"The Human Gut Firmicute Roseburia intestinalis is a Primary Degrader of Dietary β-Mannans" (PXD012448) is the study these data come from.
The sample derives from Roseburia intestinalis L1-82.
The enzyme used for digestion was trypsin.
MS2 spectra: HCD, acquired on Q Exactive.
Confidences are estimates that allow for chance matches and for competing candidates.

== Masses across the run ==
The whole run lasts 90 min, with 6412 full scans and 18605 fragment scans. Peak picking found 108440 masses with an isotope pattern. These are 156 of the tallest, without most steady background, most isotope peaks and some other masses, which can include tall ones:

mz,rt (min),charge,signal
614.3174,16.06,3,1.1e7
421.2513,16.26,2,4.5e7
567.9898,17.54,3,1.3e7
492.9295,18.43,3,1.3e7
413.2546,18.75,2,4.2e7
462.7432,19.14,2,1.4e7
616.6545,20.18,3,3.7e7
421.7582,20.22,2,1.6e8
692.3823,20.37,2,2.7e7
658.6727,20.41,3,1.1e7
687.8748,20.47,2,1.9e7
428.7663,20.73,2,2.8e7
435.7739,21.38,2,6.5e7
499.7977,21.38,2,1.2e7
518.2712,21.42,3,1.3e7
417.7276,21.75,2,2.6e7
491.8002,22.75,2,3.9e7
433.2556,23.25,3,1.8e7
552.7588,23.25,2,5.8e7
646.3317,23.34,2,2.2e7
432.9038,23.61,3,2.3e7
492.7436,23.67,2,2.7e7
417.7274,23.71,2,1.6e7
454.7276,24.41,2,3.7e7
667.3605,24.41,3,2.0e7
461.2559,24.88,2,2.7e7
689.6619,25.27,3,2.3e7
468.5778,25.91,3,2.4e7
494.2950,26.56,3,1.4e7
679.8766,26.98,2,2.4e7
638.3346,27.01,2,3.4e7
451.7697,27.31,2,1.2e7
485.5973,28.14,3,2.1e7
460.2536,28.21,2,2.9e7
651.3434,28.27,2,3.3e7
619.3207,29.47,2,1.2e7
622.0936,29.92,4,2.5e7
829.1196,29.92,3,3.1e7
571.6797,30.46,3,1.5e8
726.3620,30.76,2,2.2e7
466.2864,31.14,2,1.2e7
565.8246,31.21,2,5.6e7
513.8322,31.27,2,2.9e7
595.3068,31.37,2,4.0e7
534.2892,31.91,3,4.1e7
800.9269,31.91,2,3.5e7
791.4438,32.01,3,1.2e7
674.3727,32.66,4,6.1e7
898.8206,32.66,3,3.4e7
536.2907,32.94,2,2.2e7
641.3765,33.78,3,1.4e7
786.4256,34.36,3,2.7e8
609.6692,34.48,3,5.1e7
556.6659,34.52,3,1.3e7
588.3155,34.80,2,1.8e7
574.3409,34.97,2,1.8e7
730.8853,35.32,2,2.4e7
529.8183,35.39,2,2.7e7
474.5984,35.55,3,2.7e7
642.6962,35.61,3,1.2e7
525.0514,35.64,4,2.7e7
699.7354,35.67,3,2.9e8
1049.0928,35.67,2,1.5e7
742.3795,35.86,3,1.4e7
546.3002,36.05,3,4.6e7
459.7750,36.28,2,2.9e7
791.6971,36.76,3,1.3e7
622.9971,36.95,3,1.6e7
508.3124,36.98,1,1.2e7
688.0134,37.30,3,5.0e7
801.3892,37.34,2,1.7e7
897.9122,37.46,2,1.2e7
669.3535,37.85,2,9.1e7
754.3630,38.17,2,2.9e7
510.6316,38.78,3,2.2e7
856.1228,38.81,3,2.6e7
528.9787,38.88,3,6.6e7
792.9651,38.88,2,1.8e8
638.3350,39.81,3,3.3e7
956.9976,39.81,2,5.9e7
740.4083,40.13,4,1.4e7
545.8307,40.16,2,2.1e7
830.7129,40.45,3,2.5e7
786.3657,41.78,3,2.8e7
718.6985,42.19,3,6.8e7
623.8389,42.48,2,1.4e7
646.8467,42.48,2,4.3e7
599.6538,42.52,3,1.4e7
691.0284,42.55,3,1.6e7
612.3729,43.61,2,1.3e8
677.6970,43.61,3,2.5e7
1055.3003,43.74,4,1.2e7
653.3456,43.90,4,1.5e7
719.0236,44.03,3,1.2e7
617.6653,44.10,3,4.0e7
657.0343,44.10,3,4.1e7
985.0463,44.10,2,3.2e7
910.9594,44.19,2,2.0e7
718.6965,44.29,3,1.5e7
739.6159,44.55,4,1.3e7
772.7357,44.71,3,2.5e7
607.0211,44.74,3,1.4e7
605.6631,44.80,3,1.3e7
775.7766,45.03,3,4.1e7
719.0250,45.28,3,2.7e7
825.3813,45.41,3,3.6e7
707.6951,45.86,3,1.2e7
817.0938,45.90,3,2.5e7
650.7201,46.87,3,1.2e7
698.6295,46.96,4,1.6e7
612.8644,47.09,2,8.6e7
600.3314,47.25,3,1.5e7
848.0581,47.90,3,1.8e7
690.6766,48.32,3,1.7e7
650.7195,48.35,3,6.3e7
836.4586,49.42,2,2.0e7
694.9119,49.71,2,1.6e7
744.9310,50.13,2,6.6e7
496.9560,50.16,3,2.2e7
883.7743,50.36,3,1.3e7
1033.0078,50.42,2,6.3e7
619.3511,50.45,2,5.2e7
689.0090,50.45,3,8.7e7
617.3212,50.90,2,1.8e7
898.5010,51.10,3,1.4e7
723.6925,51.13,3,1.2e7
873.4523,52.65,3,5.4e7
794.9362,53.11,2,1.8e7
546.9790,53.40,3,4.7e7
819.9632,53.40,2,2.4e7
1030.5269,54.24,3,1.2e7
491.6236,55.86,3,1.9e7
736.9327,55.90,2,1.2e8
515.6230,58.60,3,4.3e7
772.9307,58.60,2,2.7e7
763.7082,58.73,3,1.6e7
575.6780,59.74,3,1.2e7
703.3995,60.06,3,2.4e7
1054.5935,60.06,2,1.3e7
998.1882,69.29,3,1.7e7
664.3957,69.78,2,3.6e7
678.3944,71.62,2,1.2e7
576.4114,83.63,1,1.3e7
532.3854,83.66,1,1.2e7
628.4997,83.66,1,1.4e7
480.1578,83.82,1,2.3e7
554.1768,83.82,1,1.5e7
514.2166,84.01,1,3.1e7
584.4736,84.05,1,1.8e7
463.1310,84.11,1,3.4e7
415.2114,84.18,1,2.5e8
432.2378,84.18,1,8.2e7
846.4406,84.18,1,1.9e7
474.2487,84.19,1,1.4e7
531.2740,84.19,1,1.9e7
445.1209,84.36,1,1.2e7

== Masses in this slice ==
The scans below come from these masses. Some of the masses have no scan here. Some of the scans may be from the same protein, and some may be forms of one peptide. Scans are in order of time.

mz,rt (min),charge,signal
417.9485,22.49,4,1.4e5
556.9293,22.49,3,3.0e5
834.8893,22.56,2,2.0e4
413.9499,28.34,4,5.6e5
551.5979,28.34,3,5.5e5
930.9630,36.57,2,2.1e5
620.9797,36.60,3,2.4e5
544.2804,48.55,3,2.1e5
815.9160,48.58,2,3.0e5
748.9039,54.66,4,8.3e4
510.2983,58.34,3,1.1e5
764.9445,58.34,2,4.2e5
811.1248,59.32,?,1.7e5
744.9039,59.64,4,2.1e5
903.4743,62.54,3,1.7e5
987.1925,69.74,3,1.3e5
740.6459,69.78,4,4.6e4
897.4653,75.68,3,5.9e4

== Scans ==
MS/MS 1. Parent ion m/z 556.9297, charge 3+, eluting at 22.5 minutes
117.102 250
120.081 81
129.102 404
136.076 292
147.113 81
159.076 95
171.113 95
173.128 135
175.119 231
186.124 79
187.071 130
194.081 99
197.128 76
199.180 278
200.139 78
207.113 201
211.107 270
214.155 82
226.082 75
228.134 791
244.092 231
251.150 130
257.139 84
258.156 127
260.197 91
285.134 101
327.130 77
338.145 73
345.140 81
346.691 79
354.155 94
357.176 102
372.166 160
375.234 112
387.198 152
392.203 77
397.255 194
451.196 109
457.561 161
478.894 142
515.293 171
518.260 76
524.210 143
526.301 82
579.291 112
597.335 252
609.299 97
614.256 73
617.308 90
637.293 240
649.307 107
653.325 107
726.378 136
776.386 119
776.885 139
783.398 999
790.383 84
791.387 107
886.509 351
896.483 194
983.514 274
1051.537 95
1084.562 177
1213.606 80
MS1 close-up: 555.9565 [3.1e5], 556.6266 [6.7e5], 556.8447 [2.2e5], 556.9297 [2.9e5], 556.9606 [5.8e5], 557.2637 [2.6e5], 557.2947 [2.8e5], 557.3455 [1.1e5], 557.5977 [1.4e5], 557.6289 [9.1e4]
Ion assignments:
* 175.12 = y1 +R
* 451.20 = y3 +EM(ox)
* 579.29 = y4 +K
* 346.69 = y5++ +L
* 518.26 = y8++ +VDE
* 649.31 = y10++ +FD
* 478.89 = y11+++ +H
* 372.17 = b3 +AYH
* 258.16 = y2-CH4SO
* 387.20 = y3-CH4SO
* 515.29 = y4-CH4SO
* 617.31 = y10-CH4SO++
* 354.16 = b3-H2O
* 207.11 = a2
* 120.08 = immonium F
* 136.08 = immonium Y
Possible identities:
1) AYHFDVDELKEM(ox)R: probable, 90%
Source protein: 33 kDa chaperonin (hslO, C7G677)
Likely co-fragmented peptide: VQINETSIGEAEHLK, 3+, precursor 556.63. Ions: y1 147.11, b2 228.13, y2 260.20, y3 397.26, y4 526.30, y5 597.34, y6 726.38, y7 783.40, y8 896.48, y9 983.51, y10 1084.56, y11 1213.61

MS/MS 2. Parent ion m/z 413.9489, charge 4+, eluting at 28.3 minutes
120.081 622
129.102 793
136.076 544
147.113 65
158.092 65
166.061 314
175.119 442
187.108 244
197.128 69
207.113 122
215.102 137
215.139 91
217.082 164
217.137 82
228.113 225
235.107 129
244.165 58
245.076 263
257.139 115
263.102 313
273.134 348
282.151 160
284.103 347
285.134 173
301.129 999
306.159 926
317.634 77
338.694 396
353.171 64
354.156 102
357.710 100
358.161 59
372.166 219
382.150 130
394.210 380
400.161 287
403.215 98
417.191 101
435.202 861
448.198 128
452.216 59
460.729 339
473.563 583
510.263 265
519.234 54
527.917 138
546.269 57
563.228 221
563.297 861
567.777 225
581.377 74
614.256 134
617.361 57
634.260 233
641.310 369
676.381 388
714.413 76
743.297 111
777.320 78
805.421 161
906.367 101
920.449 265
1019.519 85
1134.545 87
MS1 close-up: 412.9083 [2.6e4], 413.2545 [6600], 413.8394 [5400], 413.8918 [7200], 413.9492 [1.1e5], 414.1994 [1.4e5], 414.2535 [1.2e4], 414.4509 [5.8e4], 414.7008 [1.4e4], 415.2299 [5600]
Relative to scan 1, the neutral mass is about 16.00 Da lighter. The peaks in common include that scan's b3 and y1. Shifted by that mass, divided by the ion's charge: scan 1's y3 to 435.20, y4 to 563.30, y5++ to 338.69, y8++ to 510.26, y10++ to 641.31.
Ion assignments:
* 175.12 = y1 +R
* 306.16 = y2 +M
* 435.20 = y3 +E
* 563.30 = y4 +K
* 282.15 = y4++
* 676.38 = y5 +L
* 338.69 = y5++
* 805.42 = y6 +E
* 403.22 = y6++
* 920.45 = y7 +D
* 460.73 = y7++
* 1019.52 = y8 +V
* 510.26 = y8++
* 1134.55 = y9 +D
* 567.78 = y9++
* 641.31 = y10++ +F
* 473.56 = y11+++ +H
* 527.92 = y12+++ +Y
* 235.11 = b2 +AY
* 372.17 = b3 +H
* 519.23 = b4 +F
* 634.26 = b5 +D
* 317.63 = b5++
* 158.09 = y1-NH3
* 417.19 = y3-H2O
* 546.27 = y4-NH3
* 394.21 = y6-H2O++
* 452.22 = y7-NH3++
* 354.16 = b3-H2O
* 358.16 = b6-H2O++
* 207.11 = a2
* 187.11 = internal DV-CO
* 215.10 = internal DV
* 217.08 = internal DE-CO
* 245.08 = internal DE
* 257.14 = internal HF-CO
* 263.10 = internal FD
* 273.13 = internal YH-CO
* 285.13 = internal HF
* 301.13 = internal YH
* 400.16 = internal HFD
* 448.20 = internal YHF
* 563.23 = internal YHFD
* 120.08 = immonium F
* 136.08 = immonium Y
Possible identities:
1) AYHFDVDELKEMR: secure, 99%
Source protein: 33 kDa chaperonin (hslO, C7G677)

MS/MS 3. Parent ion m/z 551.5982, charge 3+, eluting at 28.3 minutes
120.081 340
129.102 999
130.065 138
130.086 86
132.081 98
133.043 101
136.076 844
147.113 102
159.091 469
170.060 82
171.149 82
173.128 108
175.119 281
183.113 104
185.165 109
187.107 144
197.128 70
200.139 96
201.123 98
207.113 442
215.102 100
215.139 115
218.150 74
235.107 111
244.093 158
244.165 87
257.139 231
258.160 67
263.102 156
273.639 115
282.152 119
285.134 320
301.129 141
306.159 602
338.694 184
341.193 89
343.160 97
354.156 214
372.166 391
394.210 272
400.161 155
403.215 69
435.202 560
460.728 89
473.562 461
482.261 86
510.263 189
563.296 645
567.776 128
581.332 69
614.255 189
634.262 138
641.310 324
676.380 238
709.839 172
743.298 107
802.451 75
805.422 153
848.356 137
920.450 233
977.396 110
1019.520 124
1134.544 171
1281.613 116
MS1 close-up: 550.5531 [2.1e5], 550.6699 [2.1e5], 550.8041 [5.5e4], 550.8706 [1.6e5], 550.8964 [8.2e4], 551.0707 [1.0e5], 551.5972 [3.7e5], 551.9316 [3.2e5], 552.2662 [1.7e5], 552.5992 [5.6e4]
Same neutral mass as scan 2, in a different charge state and at about the same time. The peaks in common include that scan's y7, y7++, y8, y8++, y9, y9++, y10++ and y11+++.
Ion assignments:
* 175.12 = y1 +R
* 306.16 = y2 +M
* 435.20 = y3 +E
* 563.30 = y4 +K
* 282.15 = y4++
* 676.38 = y5 +L
* 338.69 = y5++
* 805.42 = y6 +E
* 403.22 = y6++
* 920.45 = y7 +D
* 460.73 = y7++
* 1019.52 = y8 +V
* 510.26 = y8++
* 1134.54 = y9 +D
* 567.78 = y9++
* 1281.61 = y10 +F
* 641.31 = y10++
* 709.84 = y11++ +H
* 473.56 = y11+++
* 235.11 = b2 +AY
* 372.17 = b3 +H
* 634.26 = b5 +FD
* 848.36 = b7 +VD
* 977.40 = b8 +E
* 273.64 = y4-NH3++
* 394.21 = y6-H2O++
* 354.16 = b3-H2O
* 207.11 = a2
* 187.11 = internal DV-CO
* 215.10 = internal DV
* 257.14 = internal HF-CO
* 263.10 = internal FD
* 285.13 = internal HF
* 301.13 = internal YH
* 400.16 = internal HFD
* 120.08 = immonium F
* 136.08 = immonium Y
Possible identities:
1) AYHFDVDELKEMR: secure, 99%
Source protein: 33 kDa chaperonin (hslO, C7G677)

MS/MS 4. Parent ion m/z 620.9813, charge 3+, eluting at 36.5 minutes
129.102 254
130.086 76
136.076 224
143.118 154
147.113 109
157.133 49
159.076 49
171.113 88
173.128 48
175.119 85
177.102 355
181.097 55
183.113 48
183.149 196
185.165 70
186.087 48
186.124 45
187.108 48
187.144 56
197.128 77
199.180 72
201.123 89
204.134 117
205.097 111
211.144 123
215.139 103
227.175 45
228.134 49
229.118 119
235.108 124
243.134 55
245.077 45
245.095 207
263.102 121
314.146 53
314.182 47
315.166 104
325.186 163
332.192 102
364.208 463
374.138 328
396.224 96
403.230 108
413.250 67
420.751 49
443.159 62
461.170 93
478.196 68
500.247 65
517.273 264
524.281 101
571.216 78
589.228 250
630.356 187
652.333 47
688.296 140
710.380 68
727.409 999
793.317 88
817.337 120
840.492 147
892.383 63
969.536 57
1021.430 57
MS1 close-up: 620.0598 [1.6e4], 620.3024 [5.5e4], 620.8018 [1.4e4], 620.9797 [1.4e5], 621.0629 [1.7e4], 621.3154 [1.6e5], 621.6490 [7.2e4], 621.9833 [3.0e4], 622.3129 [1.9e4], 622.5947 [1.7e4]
Ion assignments:
* 147.11 = y1 +K
* 204.13 = y2 +G
* 332.19 = y3 +Q
* 403.23 = y4 +A
* 517.27 = y5 +N
* 630.36 = y6 +L
* 727.41 = y7 +P
* 364.21 = y7++
* 840.49 = y8 +L
* 420.75 = y8++
* 969.54 = y9 +E
* 205.10 = b2 +GF
* 793.32 = b7
* 892.38 = b8 +V
* 1021.43 = b9 +E
* 129.10 = y1-H2O
* 130.09 = y1-NH3
* 186.12 = y2-H2O
* 187.11 = y2-NH3
* 314.18 = y3-H2O
* 315.17 = y3-NH3
* 500.25 = y5-NH3
* 710.38 = y7-NH3
* 177.10 = a2
* 183.15 = internal LP-CO
* 186.09 = internal NA
* 201.12 = internal VE-CO
* 211.14 = internal LP
* 215.14 = internal EL-CO
* 228.13 = internal QV
* 229.12 = internal VE
* 243.13 = internal EL
* 245.10 = internal PM(ox)
* 314.15 = internal NAQ
* 325.19 = internal PLN
* 374.14 = internal PM(ox)E
* 396.22 = internal PLNA
* 461.17 = internal PM(ox)ES
* 524.28 = internal PLNAQ
* 589.23 = internal PM(ox)ESQ
* 688.30 = internal PM(ox)ESQV
Possible identities:
1) GFPM(ox)ESQVELPLNAQGK: secure, 99%
Source protein: 33 kDa chaperonin (hslO, C7G677)

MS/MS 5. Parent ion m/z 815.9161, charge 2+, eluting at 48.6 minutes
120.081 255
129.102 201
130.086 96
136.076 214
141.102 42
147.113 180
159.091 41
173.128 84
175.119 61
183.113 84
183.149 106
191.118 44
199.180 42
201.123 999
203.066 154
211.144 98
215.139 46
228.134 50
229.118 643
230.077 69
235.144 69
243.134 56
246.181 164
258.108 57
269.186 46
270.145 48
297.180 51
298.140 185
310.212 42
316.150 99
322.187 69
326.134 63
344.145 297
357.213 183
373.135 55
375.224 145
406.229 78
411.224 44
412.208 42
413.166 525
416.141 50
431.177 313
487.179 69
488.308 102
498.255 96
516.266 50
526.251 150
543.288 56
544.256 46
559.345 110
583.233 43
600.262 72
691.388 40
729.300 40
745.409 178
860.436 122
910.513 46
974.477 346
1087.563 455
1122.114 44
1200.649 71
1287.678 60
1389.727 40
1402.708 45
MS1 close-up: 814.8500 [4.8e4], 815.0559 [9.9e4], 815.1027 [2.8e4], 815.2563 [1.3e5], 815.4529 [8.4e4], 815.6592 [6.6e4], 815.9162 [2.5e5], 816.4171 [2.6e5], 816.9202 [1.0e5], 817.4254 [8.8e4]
Ion assignments:
* 147.11 = y1 +K
* 246.18 = y2 +V
* 375.22 = y3 +E
* 488.31 = y4 +I
* 559.35 = y5 +A
* 745.41 = y7 +GE
* 860.44 = y8 +D
* 974.48 = y9 +N
* 1087.56 = y10 +I
* 1200.65 = y11 +I
* 1287.68 = y12 +S
* 1402.71 = y13 +D
* 229.12 = b2 +DL
* 344.15 = b3 +D
* 431.18 = b4 +S
* 544.26 = b5 +I
* 129.10 = y1-H2O
* 130.09 = y1-NH3
* 357.21 = y3-H2O
* 326.13 = b3-H2O
* 413.17 = b4-H2O
* 526.25 = b5-H2O
* 201.12 = a2
* 316.15 = a3
* 516.27 = a5
* 203.07 = internal DS
* 215.14 = internal IE-CO
* 228.13 = internal IN
* 230.08 = internal ND
* 243.13 = internal IE
* 258.11 = internal GEA
* 373.14 = internal DGEA
* 416.14 = internal NDGE
Possible identities:
1) DLDSIINDGEAIEVK: secure, 99%
Source protein: 33 kDa chaperonin (hslO, C7G677)

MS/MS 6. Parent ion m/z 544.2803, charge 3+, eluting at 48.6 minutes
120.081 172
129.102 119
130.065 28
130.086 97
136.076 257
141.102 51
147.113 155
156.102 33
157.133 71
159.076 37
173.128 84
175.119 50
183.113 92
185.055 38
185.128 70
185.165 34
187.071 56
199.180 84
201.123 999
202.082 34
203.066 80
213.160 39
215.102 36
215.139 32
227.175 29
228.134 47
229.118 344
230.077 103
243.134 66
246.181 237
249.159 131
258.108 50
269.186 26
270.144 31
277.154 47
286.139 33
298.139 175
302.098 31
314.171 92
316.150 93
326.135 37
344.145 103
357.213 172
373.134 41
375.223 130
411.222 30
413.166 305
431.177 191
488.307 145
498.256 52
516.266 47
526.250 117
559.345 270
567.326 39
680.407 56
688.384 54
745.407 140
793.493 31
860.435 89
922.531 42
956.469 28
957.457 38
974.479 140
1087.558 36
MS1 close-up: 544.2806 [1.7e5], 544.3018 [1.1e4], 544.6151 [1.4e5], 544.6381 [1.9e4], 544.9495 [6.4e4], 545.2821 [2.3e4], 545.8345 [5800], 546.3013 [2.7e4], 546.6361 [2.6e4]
Same neutral mass as scan 5, at another charge and at about the same time. Shared peaks include scan 5's y2, y3, y4, y5, y7, y8, y9 and y10.
Ion assignments:
* 147.11 = y1 +K
* 246.18 = y2 +V
* 375.22 = y3 +E
* 488.31 = y4 +I
* 559.35 = y5 +A
* 688.38 = y6 +E
* 745.41 = y7 +G
* 860.44 = y8 +D
* 974.48 = y9 +N
* 1087.56 = y10 +I
* 229.12 = b2 +DL
* 344.15 = b3 +D
* 431.18 = b4 +S
* 129.10 = y1-H2O
* 130.09 = y1-NH3
* 357.21 = y3-H2O
* 956.47 = y9-H2O
* 957.46 = y9-NH3
* 326.14 = b3-H2O
* 413.17 = b4-H2O
* 526.25 = b5-H2O
* 201.12 = a2
* 316.15 = a3
* 157.13 = internal AI-CO
* 159.08 = internal GE-CO
* 185.06 = internal DS-H2O
* 185.13 = internal AI
* 187.07 = internal GE
* 199.18 = internal II-CO
* 202.08 = internal ND-CO
* 203.07 = internal DS
* 215.14 = internal IE-CO
* 227.18 = internal II
* 228.13 = internal IN
* 230.08 = internal ND
* 243.13 = internal IE
* 258.11 = internal GEA
* 302.10 = internal DGE
* 314.17 = internal EAI
* 373.13 = internal DGEA
Possible identities:
1) DLDSIINDGEAIEVK: secure, 99%
Source protein: 33 kDa chaperonin (hslO, C7G677)

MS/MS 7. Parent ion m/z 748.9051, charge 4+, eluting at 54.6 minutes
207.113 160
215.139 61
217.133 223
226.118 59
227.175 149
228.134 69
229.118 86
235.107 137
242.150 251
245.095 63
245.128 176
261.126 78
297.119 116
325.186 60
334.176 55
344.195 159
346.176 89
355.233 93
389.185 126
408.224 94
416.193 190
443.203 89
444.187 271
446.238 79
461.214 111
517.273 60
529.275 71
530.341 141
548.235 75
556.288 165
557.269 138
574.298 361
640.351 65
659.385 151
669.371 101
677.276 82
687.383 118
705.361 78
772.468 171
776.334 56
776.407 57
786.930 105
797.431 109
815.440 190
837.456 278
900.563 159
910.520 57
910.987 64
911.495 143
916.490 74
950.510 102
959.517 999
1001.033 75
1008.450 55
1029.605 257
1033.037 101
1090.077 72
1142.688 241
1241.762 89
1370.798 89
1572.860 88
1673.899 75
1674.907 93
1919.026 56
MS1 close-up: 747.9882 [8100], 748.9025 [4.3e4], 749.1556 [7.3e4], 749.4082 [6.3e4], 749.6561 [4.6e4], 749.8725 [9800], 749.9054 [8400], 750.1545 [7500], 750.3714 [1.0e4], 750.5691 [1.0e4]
Ion assignments:
* 530.34 = y4
* 659.39 = y5 +E
* 772.47 = y6 +L
* 900.56 = y7 +K
* 1029.61 = y8 +E
* 1142.69 = y9 +I
* 1241.76 = y10 +V
* 1370.80 = y11 +E
* 1572.86 = y13 +SD
* 786.93 = y13++
* 1673.90 = y14 +T
* 837.46 = y14++
* 910.99 = y15++ +F
* 959.52 = y16++ +P
* 1033.04 = y17++ +M(ox)
* 461.21 = b5
* 574.30 = b6 +I
* 687.38 = b7 +I
* 815.44 = b8 +Q
* 950.51 = y16-H2O++
* 1001.03 = y17-CH4SO++
* 297.12 = b4-NH3
* 443.20 = b5-H2O
* 444.19 = b5-NH3
* 556.29 = b6-H2O
* 557.27 = b6-NH3
* 669.37 = b7-H2O
* 797.43 = b8-H2O
* 910.52 = b9-H2O
* 911.50 = b9-NH3
* 217.13 = internal PF-CO
* 227.18 = internal II
* 229.12 = internal EV
* 242.15 = internal IQ
* 245.10 = internal M(ox)P
* 245.13 = internal PF
* 261.13 = internal LM(ox)
* 346.18 = internal PFT
* 355.23 = internal IIQ
* 389.19 = internal QLM(ox)
* 548.24 = internal PFTSD
* 677.28 = internal PFTSDE
* 1674.91 = y14 isotope
Possible identities:
1) QAGGFIIQLM(ox)PFTSDEVIEKLENKIR: secure, 99%
Source protein: 33 kDa chaperonin (hslO, C7G677)

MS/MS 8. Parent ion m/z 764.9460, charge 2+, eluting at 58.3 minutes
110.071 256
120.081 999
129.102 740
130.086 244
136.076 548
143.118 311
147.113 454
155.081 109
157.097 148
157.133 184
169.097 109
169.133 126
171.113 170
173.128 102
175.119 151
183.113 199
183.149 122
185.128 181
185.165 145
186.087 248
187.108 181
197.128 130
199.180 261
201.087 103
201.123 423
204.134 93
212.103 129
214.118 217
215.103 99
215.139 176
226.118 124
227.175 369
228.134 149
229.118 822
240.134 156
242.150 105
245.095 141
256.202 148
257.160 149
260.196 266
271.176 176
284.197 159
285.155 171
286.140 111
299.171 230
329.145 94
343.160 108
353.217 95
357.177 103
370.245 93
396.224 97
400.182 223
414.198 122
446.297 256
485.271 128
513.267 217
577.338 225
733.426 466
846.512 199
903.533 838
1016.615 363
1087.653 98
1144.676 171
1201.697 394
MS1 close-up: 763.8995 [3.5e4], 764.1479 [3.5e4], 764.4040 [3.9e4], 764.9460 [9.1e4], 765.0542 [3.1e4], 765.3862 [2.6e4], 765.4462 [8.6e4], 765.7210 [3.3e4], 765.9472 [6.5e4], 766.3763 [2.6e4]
Ion assignments:
* 147.11 = y1 +K
* 260.20 = y2 +I
* 446.30 = y4 +SV
* 577.34 = y5 +M
* 733.43 = y7 +GV
* 846.51 = y8 +L
* 903.53 = y9 +G
* 1016.62 = y10 +L
* 1087.65 = y11 +A
* 1144.68 = y12 +G
* 1201.70 = y13 +G
* 229.12 = b2 +LD
* 513.27 = b6
* 129.10 = y1-H2O
* 130.09 = y1-NH3
* 201.12 = a2
* 485.27 = a6
* 186.09 = internal GGA
* 214.12 = internal VGG
* 228.13 = internal GLG
* 242.15 = internal GAL
* 284.20 = internal LGL
* 285.16 = internal VGGA
* 299.17 = internal GGAL
* 329.15 = internal DVGG
Possible identities:
1) LDVGGALGLGVMSVIK: secure, 99%
Source protein: 33 kDa chaperonin (hslO, C7G677)

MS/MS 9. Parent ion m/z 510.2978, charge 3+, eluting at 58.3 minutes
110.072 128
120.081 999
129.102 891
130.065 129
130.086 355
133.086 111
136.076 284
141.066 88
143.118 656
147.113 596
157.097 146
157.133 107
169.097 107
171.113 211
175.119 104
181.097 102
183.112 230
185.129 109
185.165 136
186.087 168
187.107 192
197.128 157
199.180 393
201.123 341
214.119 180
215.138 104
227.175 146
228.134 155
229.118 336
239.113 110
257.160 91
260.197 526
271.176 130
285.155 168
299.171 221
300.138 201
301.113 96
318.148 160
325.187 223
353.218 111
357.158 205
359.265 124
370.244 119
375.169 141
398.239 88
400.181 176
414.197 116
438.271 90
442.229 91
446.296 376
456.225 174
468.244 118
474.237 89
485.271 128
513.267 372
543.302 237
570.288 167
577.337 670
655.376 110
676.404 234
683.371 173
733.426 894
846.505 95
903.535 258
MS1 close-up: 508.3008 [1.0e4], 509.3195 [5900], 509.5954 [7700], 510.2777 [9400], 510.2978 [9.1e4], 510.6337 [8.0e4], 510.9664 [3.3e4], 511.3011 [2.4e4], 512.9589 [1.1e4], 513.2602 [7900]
The same neutral mass as scan 8, at another charge and at about the same time. Recurring here: that scan's b6, y1, y2, y4, y5, y7, y8 and y9.
Ion assignments:
* 147.11 = y1 +K
* 260.20 = y2 +I
* 359.27 = y3 +V
* 446.30 = y4 +S
* 577.34 = y5 +M
* 676.40 = y6 +V
* 733.43 = y7 +G
* 846.51 = y8 +L
* 903.54 = y9 +G
* 229.12 = b2 +LD
* 442.23 = b5 +VGG
* 513.27 = b6 +A
* 683.37 = b8 +LG
* 129.10 = y1-H2O
* 130.09 = y1-NH3
* 215.14 = y4-NH3++
* 201.12 = a2
* 485.27 = a6
* 655.38 = a8
* 186.09 = internal GGA
* 214.12 = internal VGG
* 228.13 = internal GLG
* 285.16 = internal VGGA
* 299.17 = internal GGAL
* 300.14 = internal VMS-H2O
* 318.15 = internal VMS
* 375.17 = internal GVMS
Possible identities:
1) LDVGGALGLGVMSVIK: secure, 99%
Source protein: 33 kDa chaperonin (hslO, C7G677)

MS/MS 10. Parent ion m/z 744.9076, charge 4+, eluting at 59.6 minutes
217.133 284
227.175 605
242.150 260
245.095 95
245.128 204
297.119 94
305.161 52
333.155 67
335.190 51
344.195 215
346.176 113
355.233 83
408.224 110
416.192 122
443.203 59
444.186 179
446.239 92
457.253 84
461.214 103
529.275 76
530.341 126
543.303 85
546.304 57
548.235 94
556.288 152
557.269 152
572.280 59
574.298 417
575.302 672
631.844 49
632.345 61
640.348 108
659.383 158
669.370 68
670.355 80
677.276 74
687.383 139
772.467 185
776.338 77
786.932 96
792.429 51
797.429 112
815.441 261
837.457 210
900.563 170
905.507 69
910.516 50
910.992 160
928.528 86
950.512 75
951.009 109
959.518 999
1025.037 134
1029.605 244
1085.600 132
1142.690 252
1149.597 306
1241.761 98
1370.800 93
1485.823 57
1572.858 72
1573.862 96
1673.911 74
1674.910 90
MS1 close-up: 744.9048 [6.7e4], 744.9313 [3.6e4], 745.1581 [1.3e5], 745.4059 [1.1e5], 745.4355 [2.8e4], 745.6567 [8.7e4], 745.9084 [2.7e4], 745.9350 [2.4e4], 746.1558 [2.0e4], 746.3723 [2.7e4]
Relative to scan 7, the neutral mass is about 15.99 Da lighter. The peaks in common include scan 7's y10, y11, y13, y13++, y14, y14++, y15++ and y16++. Shifted by that mass, divided by the ion's charge: scan 7's y17++ to 1025.04.
Ion assignments:
* 530.34 = y4
* 659.38 = y5 +E
* 772.47 = y6 +L
* 900.56 = y7 +K
* 1029.61 = y8 +E
* 1142.69 = y9 +I
* 1241.76 = y10 +V
* 1370.80 = y11 +E
* 1485.82 = y12 +D
* 1572.86 = y13 +S
* 786.93 = y13++
* 1673.91 = y14 +T
* 837.46 = y14++
* 910.99 = y15++ +F
* 959.52 = y16++ +P
* 1025.04 = y17++ +M
* 461.21 = b5
* 574.30 = b6 +I
* 687.38 = b7 +I
* 815.44 = b8 +Q
* 928.53 = b9 +L
* 950.51 = y16-H2O++
* 951.01 = y16-NH3++
* 297.12 = b4-NH3
* 443.20 = b5-H2O
* 444.19 = b5-NH3
* 556.29 = b6-H2O
* 557.27 = b6-NH3
* 669.37 = b7-H2O
* 670.36 = b7-NH3
* 797.43 = b8-H2O
* 910.52 = b9-H2O
* 546.30 = a6
* 217.13 = internal PF-CO
* 227.18 = internal II
* 242.15 = internal IQ
* 245.13 = internal PF
* 333.16 = internal AGGF
* 346.18 = internal PFT
* 355.23 = internal IIQ
* 548.24 = internal PFTSD
* 677.28 = internal PFTSDE
* 1573.86 = y13 isotope
* 1674.91 = y14 isotope
Possible identities:
1) QAGGFIIQLMPFTSDEVIEKLENKIR: secure, 99%
Source protein: 33 kDa chaperonin (hslO, C7G677)

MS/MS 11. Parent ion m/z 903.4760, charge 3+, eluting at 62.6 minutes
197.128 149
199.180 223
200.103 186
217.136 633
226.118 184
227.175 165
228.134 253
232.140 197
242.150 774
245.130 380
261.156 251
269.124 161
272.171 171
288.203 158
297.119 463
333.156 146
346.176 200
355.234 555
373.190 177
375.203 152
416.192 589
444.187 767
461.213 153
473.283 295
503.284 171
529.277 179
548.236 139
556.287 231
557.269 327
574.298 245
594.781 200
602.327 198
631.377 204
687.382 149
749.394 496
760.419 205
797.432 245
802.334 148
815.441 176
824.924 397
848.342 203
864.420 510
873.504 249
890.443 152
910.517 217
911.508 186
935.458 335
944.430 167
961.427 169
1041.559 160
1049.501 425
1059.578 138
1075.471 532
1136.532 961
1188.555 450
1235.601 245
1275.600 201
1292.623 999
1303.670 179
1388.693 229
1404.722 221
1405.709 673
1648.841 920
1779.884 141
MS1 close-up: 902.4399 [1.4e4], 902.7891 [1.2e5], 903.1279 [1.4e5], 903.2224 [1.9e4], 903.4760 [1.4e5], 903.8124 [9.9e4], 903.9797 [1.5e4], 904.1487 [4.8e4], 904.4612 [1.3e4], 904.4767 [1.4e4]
Ion assignments:
* 261.16 = y2 +NK
* 503.28 = y4 +LE
* 631.38 = y5 +K
* 760.42 = y6 +E
* 873.50 = y7 +I
* 1648.84 = y14
* 824.92 = y14++
* 1779.88 = y15 +M
* 890.44 = y15++
* 200.10 = b2 +QA
* 461.21 = b5 +GGF
* 574.30 = b6 +I
* 687.38 = b7 +I
* 815.44 = b8 +Q
* 1404.72 = b13
* 297.12 = b4-NH3
* 444.19 = b5-NH3
* 556.29 = b6-H2O
* 557.27 = b6-NH3
* 797.43 = b8-H2O
* 910.52 = b9-H2O
* 1041.56 = b10-H2O
* 333.16 = internal AGGF
* 346.18 = internal PFT
* 355.23 = internal IIQ
* 373.19 = internal QLM
* 375.20 = internal GGFI
* 548.24 = internal PFTSD
Possible identities:
1) QAGGFIIQLMPFTSDEVIEKLENK picked at isotope +1: secure, 99%
Source protein: 33 kDa chaperonin (hslO, C7G677)

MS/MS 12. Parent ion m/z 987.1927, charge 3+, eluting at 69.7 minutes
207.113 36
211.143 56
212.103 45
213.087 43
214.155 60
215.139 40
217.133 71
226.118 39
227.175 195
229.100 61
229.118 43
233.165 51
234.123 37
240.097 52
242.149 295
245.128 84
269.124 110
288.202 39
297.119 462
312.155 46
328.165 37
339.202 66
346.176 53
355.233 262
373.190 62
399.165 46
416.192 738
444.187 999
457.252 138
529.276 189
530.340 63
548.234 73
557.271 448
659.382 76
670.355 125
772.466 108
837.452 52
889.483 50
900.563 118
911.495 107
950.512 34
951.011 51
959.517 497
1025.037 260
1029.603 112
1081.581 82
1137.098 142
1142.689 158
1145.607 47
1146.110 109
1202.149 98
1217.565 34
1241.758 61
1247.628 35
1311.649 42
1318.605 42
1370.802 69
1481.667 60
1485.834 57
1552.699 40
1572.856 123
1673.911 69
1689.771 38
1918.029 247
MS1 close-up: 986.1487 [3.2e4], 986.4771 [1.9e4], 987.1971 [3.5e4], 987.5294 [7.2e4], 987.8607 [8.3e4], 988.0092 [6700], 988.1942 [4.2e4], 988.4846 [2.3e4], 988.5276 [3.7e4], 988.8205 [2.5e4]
Relative to scan 10, this peptide measures about 17.05 Da lighter. Recurring here: scan 10's y10, y11, y12, y13, y14, y14++, y16++ and y17++. Shifted by that mass: scan 10's b9 to 911.50.
Ion assignments:
* 288.20 = y2 +IR
* 530.34 = y4 +NK
* 659.38 = y5 +E
* 772.47 = y6 +L
* 900.56 = y7 +K
* 1029.60 = y8 +E
* 1142.69 = y9 +I
* 1241.76 = y10 +V
* 1370.80 = y11 +E
* 1485.83 = y12 +D
* 1572.86 = y13 +S
* 1673.91 = y14 +T
* 837.45 = y14++
* 1918.03 = y16 +PF
* 959.52 = y16++
* 1025.04 = y17++ +M
* 1081.58 = y18++ +L
* 1145.61 = y19++ +Q
* 1202.15 = y20++ +I
* 240.10 = b3 +(pyro)-QAG
* 297.12 = b4 +G
* 444.19 = b5 +F
* 557.27 = b6 +I
* 670.36 = b7 +I
* 911.50 = b9 +QL
* 950.51 = y16-H2O++
* 951.01 = y16-NH3++
* 1137.10 = y19-NH3++
* 212.10 = a3
* 269.12 = a4
* 416.19 = a5
* 529.28 = a6
* 214.16 = internal IQ-CO
* 217.13 = internal PF-CO
* 227.18 = internal II
* 229.10 = internal MP
* 229.12 = internal EV
* 242.15 = internal IQ
* 245.13 = internal PF
* 328.17 = internal PFT-H2O
* 346.18 = internal PFT
* 355.23 = internal IIQ
* 373.19 = internal QLM
* 548.23 = internal PFTSD
* 1146.11 = y19++ isotope
Possible identities:
1) (pyro)-QAGGFIIQLMPFTSDEVIEKLENKIR: secure, 99%
Source protein: 33 kDa chaperonin (hslO, C7G677)

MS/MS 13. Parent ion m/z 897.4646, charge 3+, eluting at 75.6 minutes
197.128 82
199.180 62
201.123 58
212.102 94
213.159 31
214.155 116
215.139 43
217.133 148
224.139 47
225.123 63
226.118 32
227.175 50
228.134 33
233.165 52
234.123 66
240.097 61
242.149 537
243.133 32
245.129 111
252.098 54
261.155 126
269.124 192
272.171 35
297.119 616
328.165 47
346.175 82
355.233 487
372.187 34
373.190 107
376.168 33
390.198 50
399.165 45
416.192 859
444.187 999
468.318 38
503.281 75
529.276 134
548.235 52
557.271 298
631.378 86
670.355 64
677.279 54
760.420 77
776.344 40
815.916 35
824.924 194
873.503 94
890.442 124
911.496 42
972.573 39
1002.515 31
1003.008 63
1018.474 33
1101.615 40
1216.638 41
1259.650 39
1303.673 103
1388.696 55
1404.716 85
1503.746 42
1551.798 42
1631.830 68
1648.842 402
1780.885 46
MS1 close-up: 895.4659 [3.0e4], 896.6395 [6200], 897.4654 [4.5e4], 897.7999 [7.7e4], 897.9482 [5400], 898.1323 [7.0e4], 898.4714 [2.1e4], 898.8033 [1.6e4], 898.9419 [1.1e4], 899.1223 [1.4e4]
Compared with scan 12, the neutral mass is about 269.18 Da lighter. Shared peaks include that scan's b3, b4, b5, b6, b7 and b9. Shifted by that mass: scan 12's y4 to 261.16 (y2 here), y5 to 390.20 (y3 here), y6 to 503.28 (y4 here), y7 to 631.38 (y5 here), y8 to 760.42 (y6 here).
Ion assignments:
* 261.16 = y2 +NK
* 390.20 = y3 +E
* 503.28 = y4 +L
* 631.38 = y5 +K
* 760.42 = y6 +E
* 873.50 = y7 +I
* 972.57 = y8 +V
* 1101.62 = y9 +E
* 1216.64 = y10 +D
* 1303.67 = y11 +S
* 1404.72 = y12 +T
* 1551.80 = y13 +F
* 1648.84 = y14 +P
* 824.92 = y14++
* 890.44 = y15++ +M
* 240.10 = b3 +(pyro)-QAG
* 297.12 = b4 +G
* 444.19 = b5 +F
* 557.27 = b6 +I
* 670.36 = b7 +I
* 911.50 = b9 +QL
* 372.19 = y3-H2O
* 815.92 = y14-H2O++
* 212.10 = a3
* 269.12 = a4
* 416.19 = a5
* 529.28 = a6
* 199.18 = internal II-CO
* 213.16 = internal VI
* 214.16 = internal IQ-CO
* 215.14 = internal IE-CO
* 217.13 = internal PF-CO
* 225.12 = internal IE-H2O
* 227.18 = internal II
* 242.15 = internal IQ
* 243.13 = internal IE
* 245.13 = internal PF
* 328.17 = internal PFT-H2O
* 346.18 = internal PFT
* 355.23 = internal IIQ
* 373.19 = internal QLM
* 376.17 = internal MPF
* 468.32 = internal IIQL
* 548.24 = internal PFTSD
* 677.28 = internal PFTSDE
Possible identities:
1) (pyro)-QAGGFIIQLMPFTSDEVIEKLENK: secure, 99%
Source protein: 33 kDa chaperonin (hslO, C7G677)

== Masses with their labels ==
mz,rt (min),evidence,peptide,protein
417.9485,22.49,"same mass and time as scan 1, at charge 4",AYHFDVDELKEM(ox)R,hslO
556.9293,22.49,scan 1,AYHFDVDELKEM(ox)R,hslO
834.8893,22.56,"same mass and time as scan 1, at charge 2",AYHFDVDELKEM(ox)R,hslO
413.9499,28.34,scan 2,AYHFDVDELKEMR,hslO
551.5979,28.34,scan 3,AYHFDVDELKEMR,hslO
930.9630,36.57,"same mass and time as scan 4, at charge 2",GFPM(ox)ESQVELPLNAQGK,hslO
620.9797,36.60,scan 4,GFPM(ox)ESQVELPLNAQGK,hslO
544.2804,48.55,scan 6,DLDSIINDGEAIEVK,hslO
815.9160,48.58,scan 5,DLDSIINDGEAIEVK,hslO
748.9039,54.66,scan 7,QAGGFIIQLM(ox)PFTSDEVIEKLENKIR,hslO
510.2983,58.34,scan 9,LDVGGALGLGVMSVIK,hslO
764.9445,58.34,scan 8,LDVGGALGLGVMSVIK,hslO
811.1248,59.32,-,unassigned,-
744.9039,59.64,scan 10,QAGGFIIQLMPFTSDEVIEKLENKIR,hslO
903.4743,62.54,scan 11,QAGGFIIQLMPFTSDEVIEKLENK picked at isotope +1,hslO
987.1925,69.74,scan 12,(pyro)-QAGGFIIQLMPFTSDEVIEKLENKIR,hslO
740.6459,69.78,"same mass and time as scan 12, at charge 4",(pyro)-QAGGFIIQLMPFTSDEVIEKLENKIR,hslO
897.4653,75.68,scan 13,(pyro)-QAGGFIIQLMPFTSDEVIEKLENK,hslO

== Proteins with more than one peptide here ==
- Scans 1, 2, 3, 4, 5, 6, 7, 8, 9, 10, 11, 12 and 13: 6 peptides of 33 kDa chaperonin (hslO, C7G677). These scans cover residues 89-121, 172-197, 255-269 and 276-288 of its 291 residues.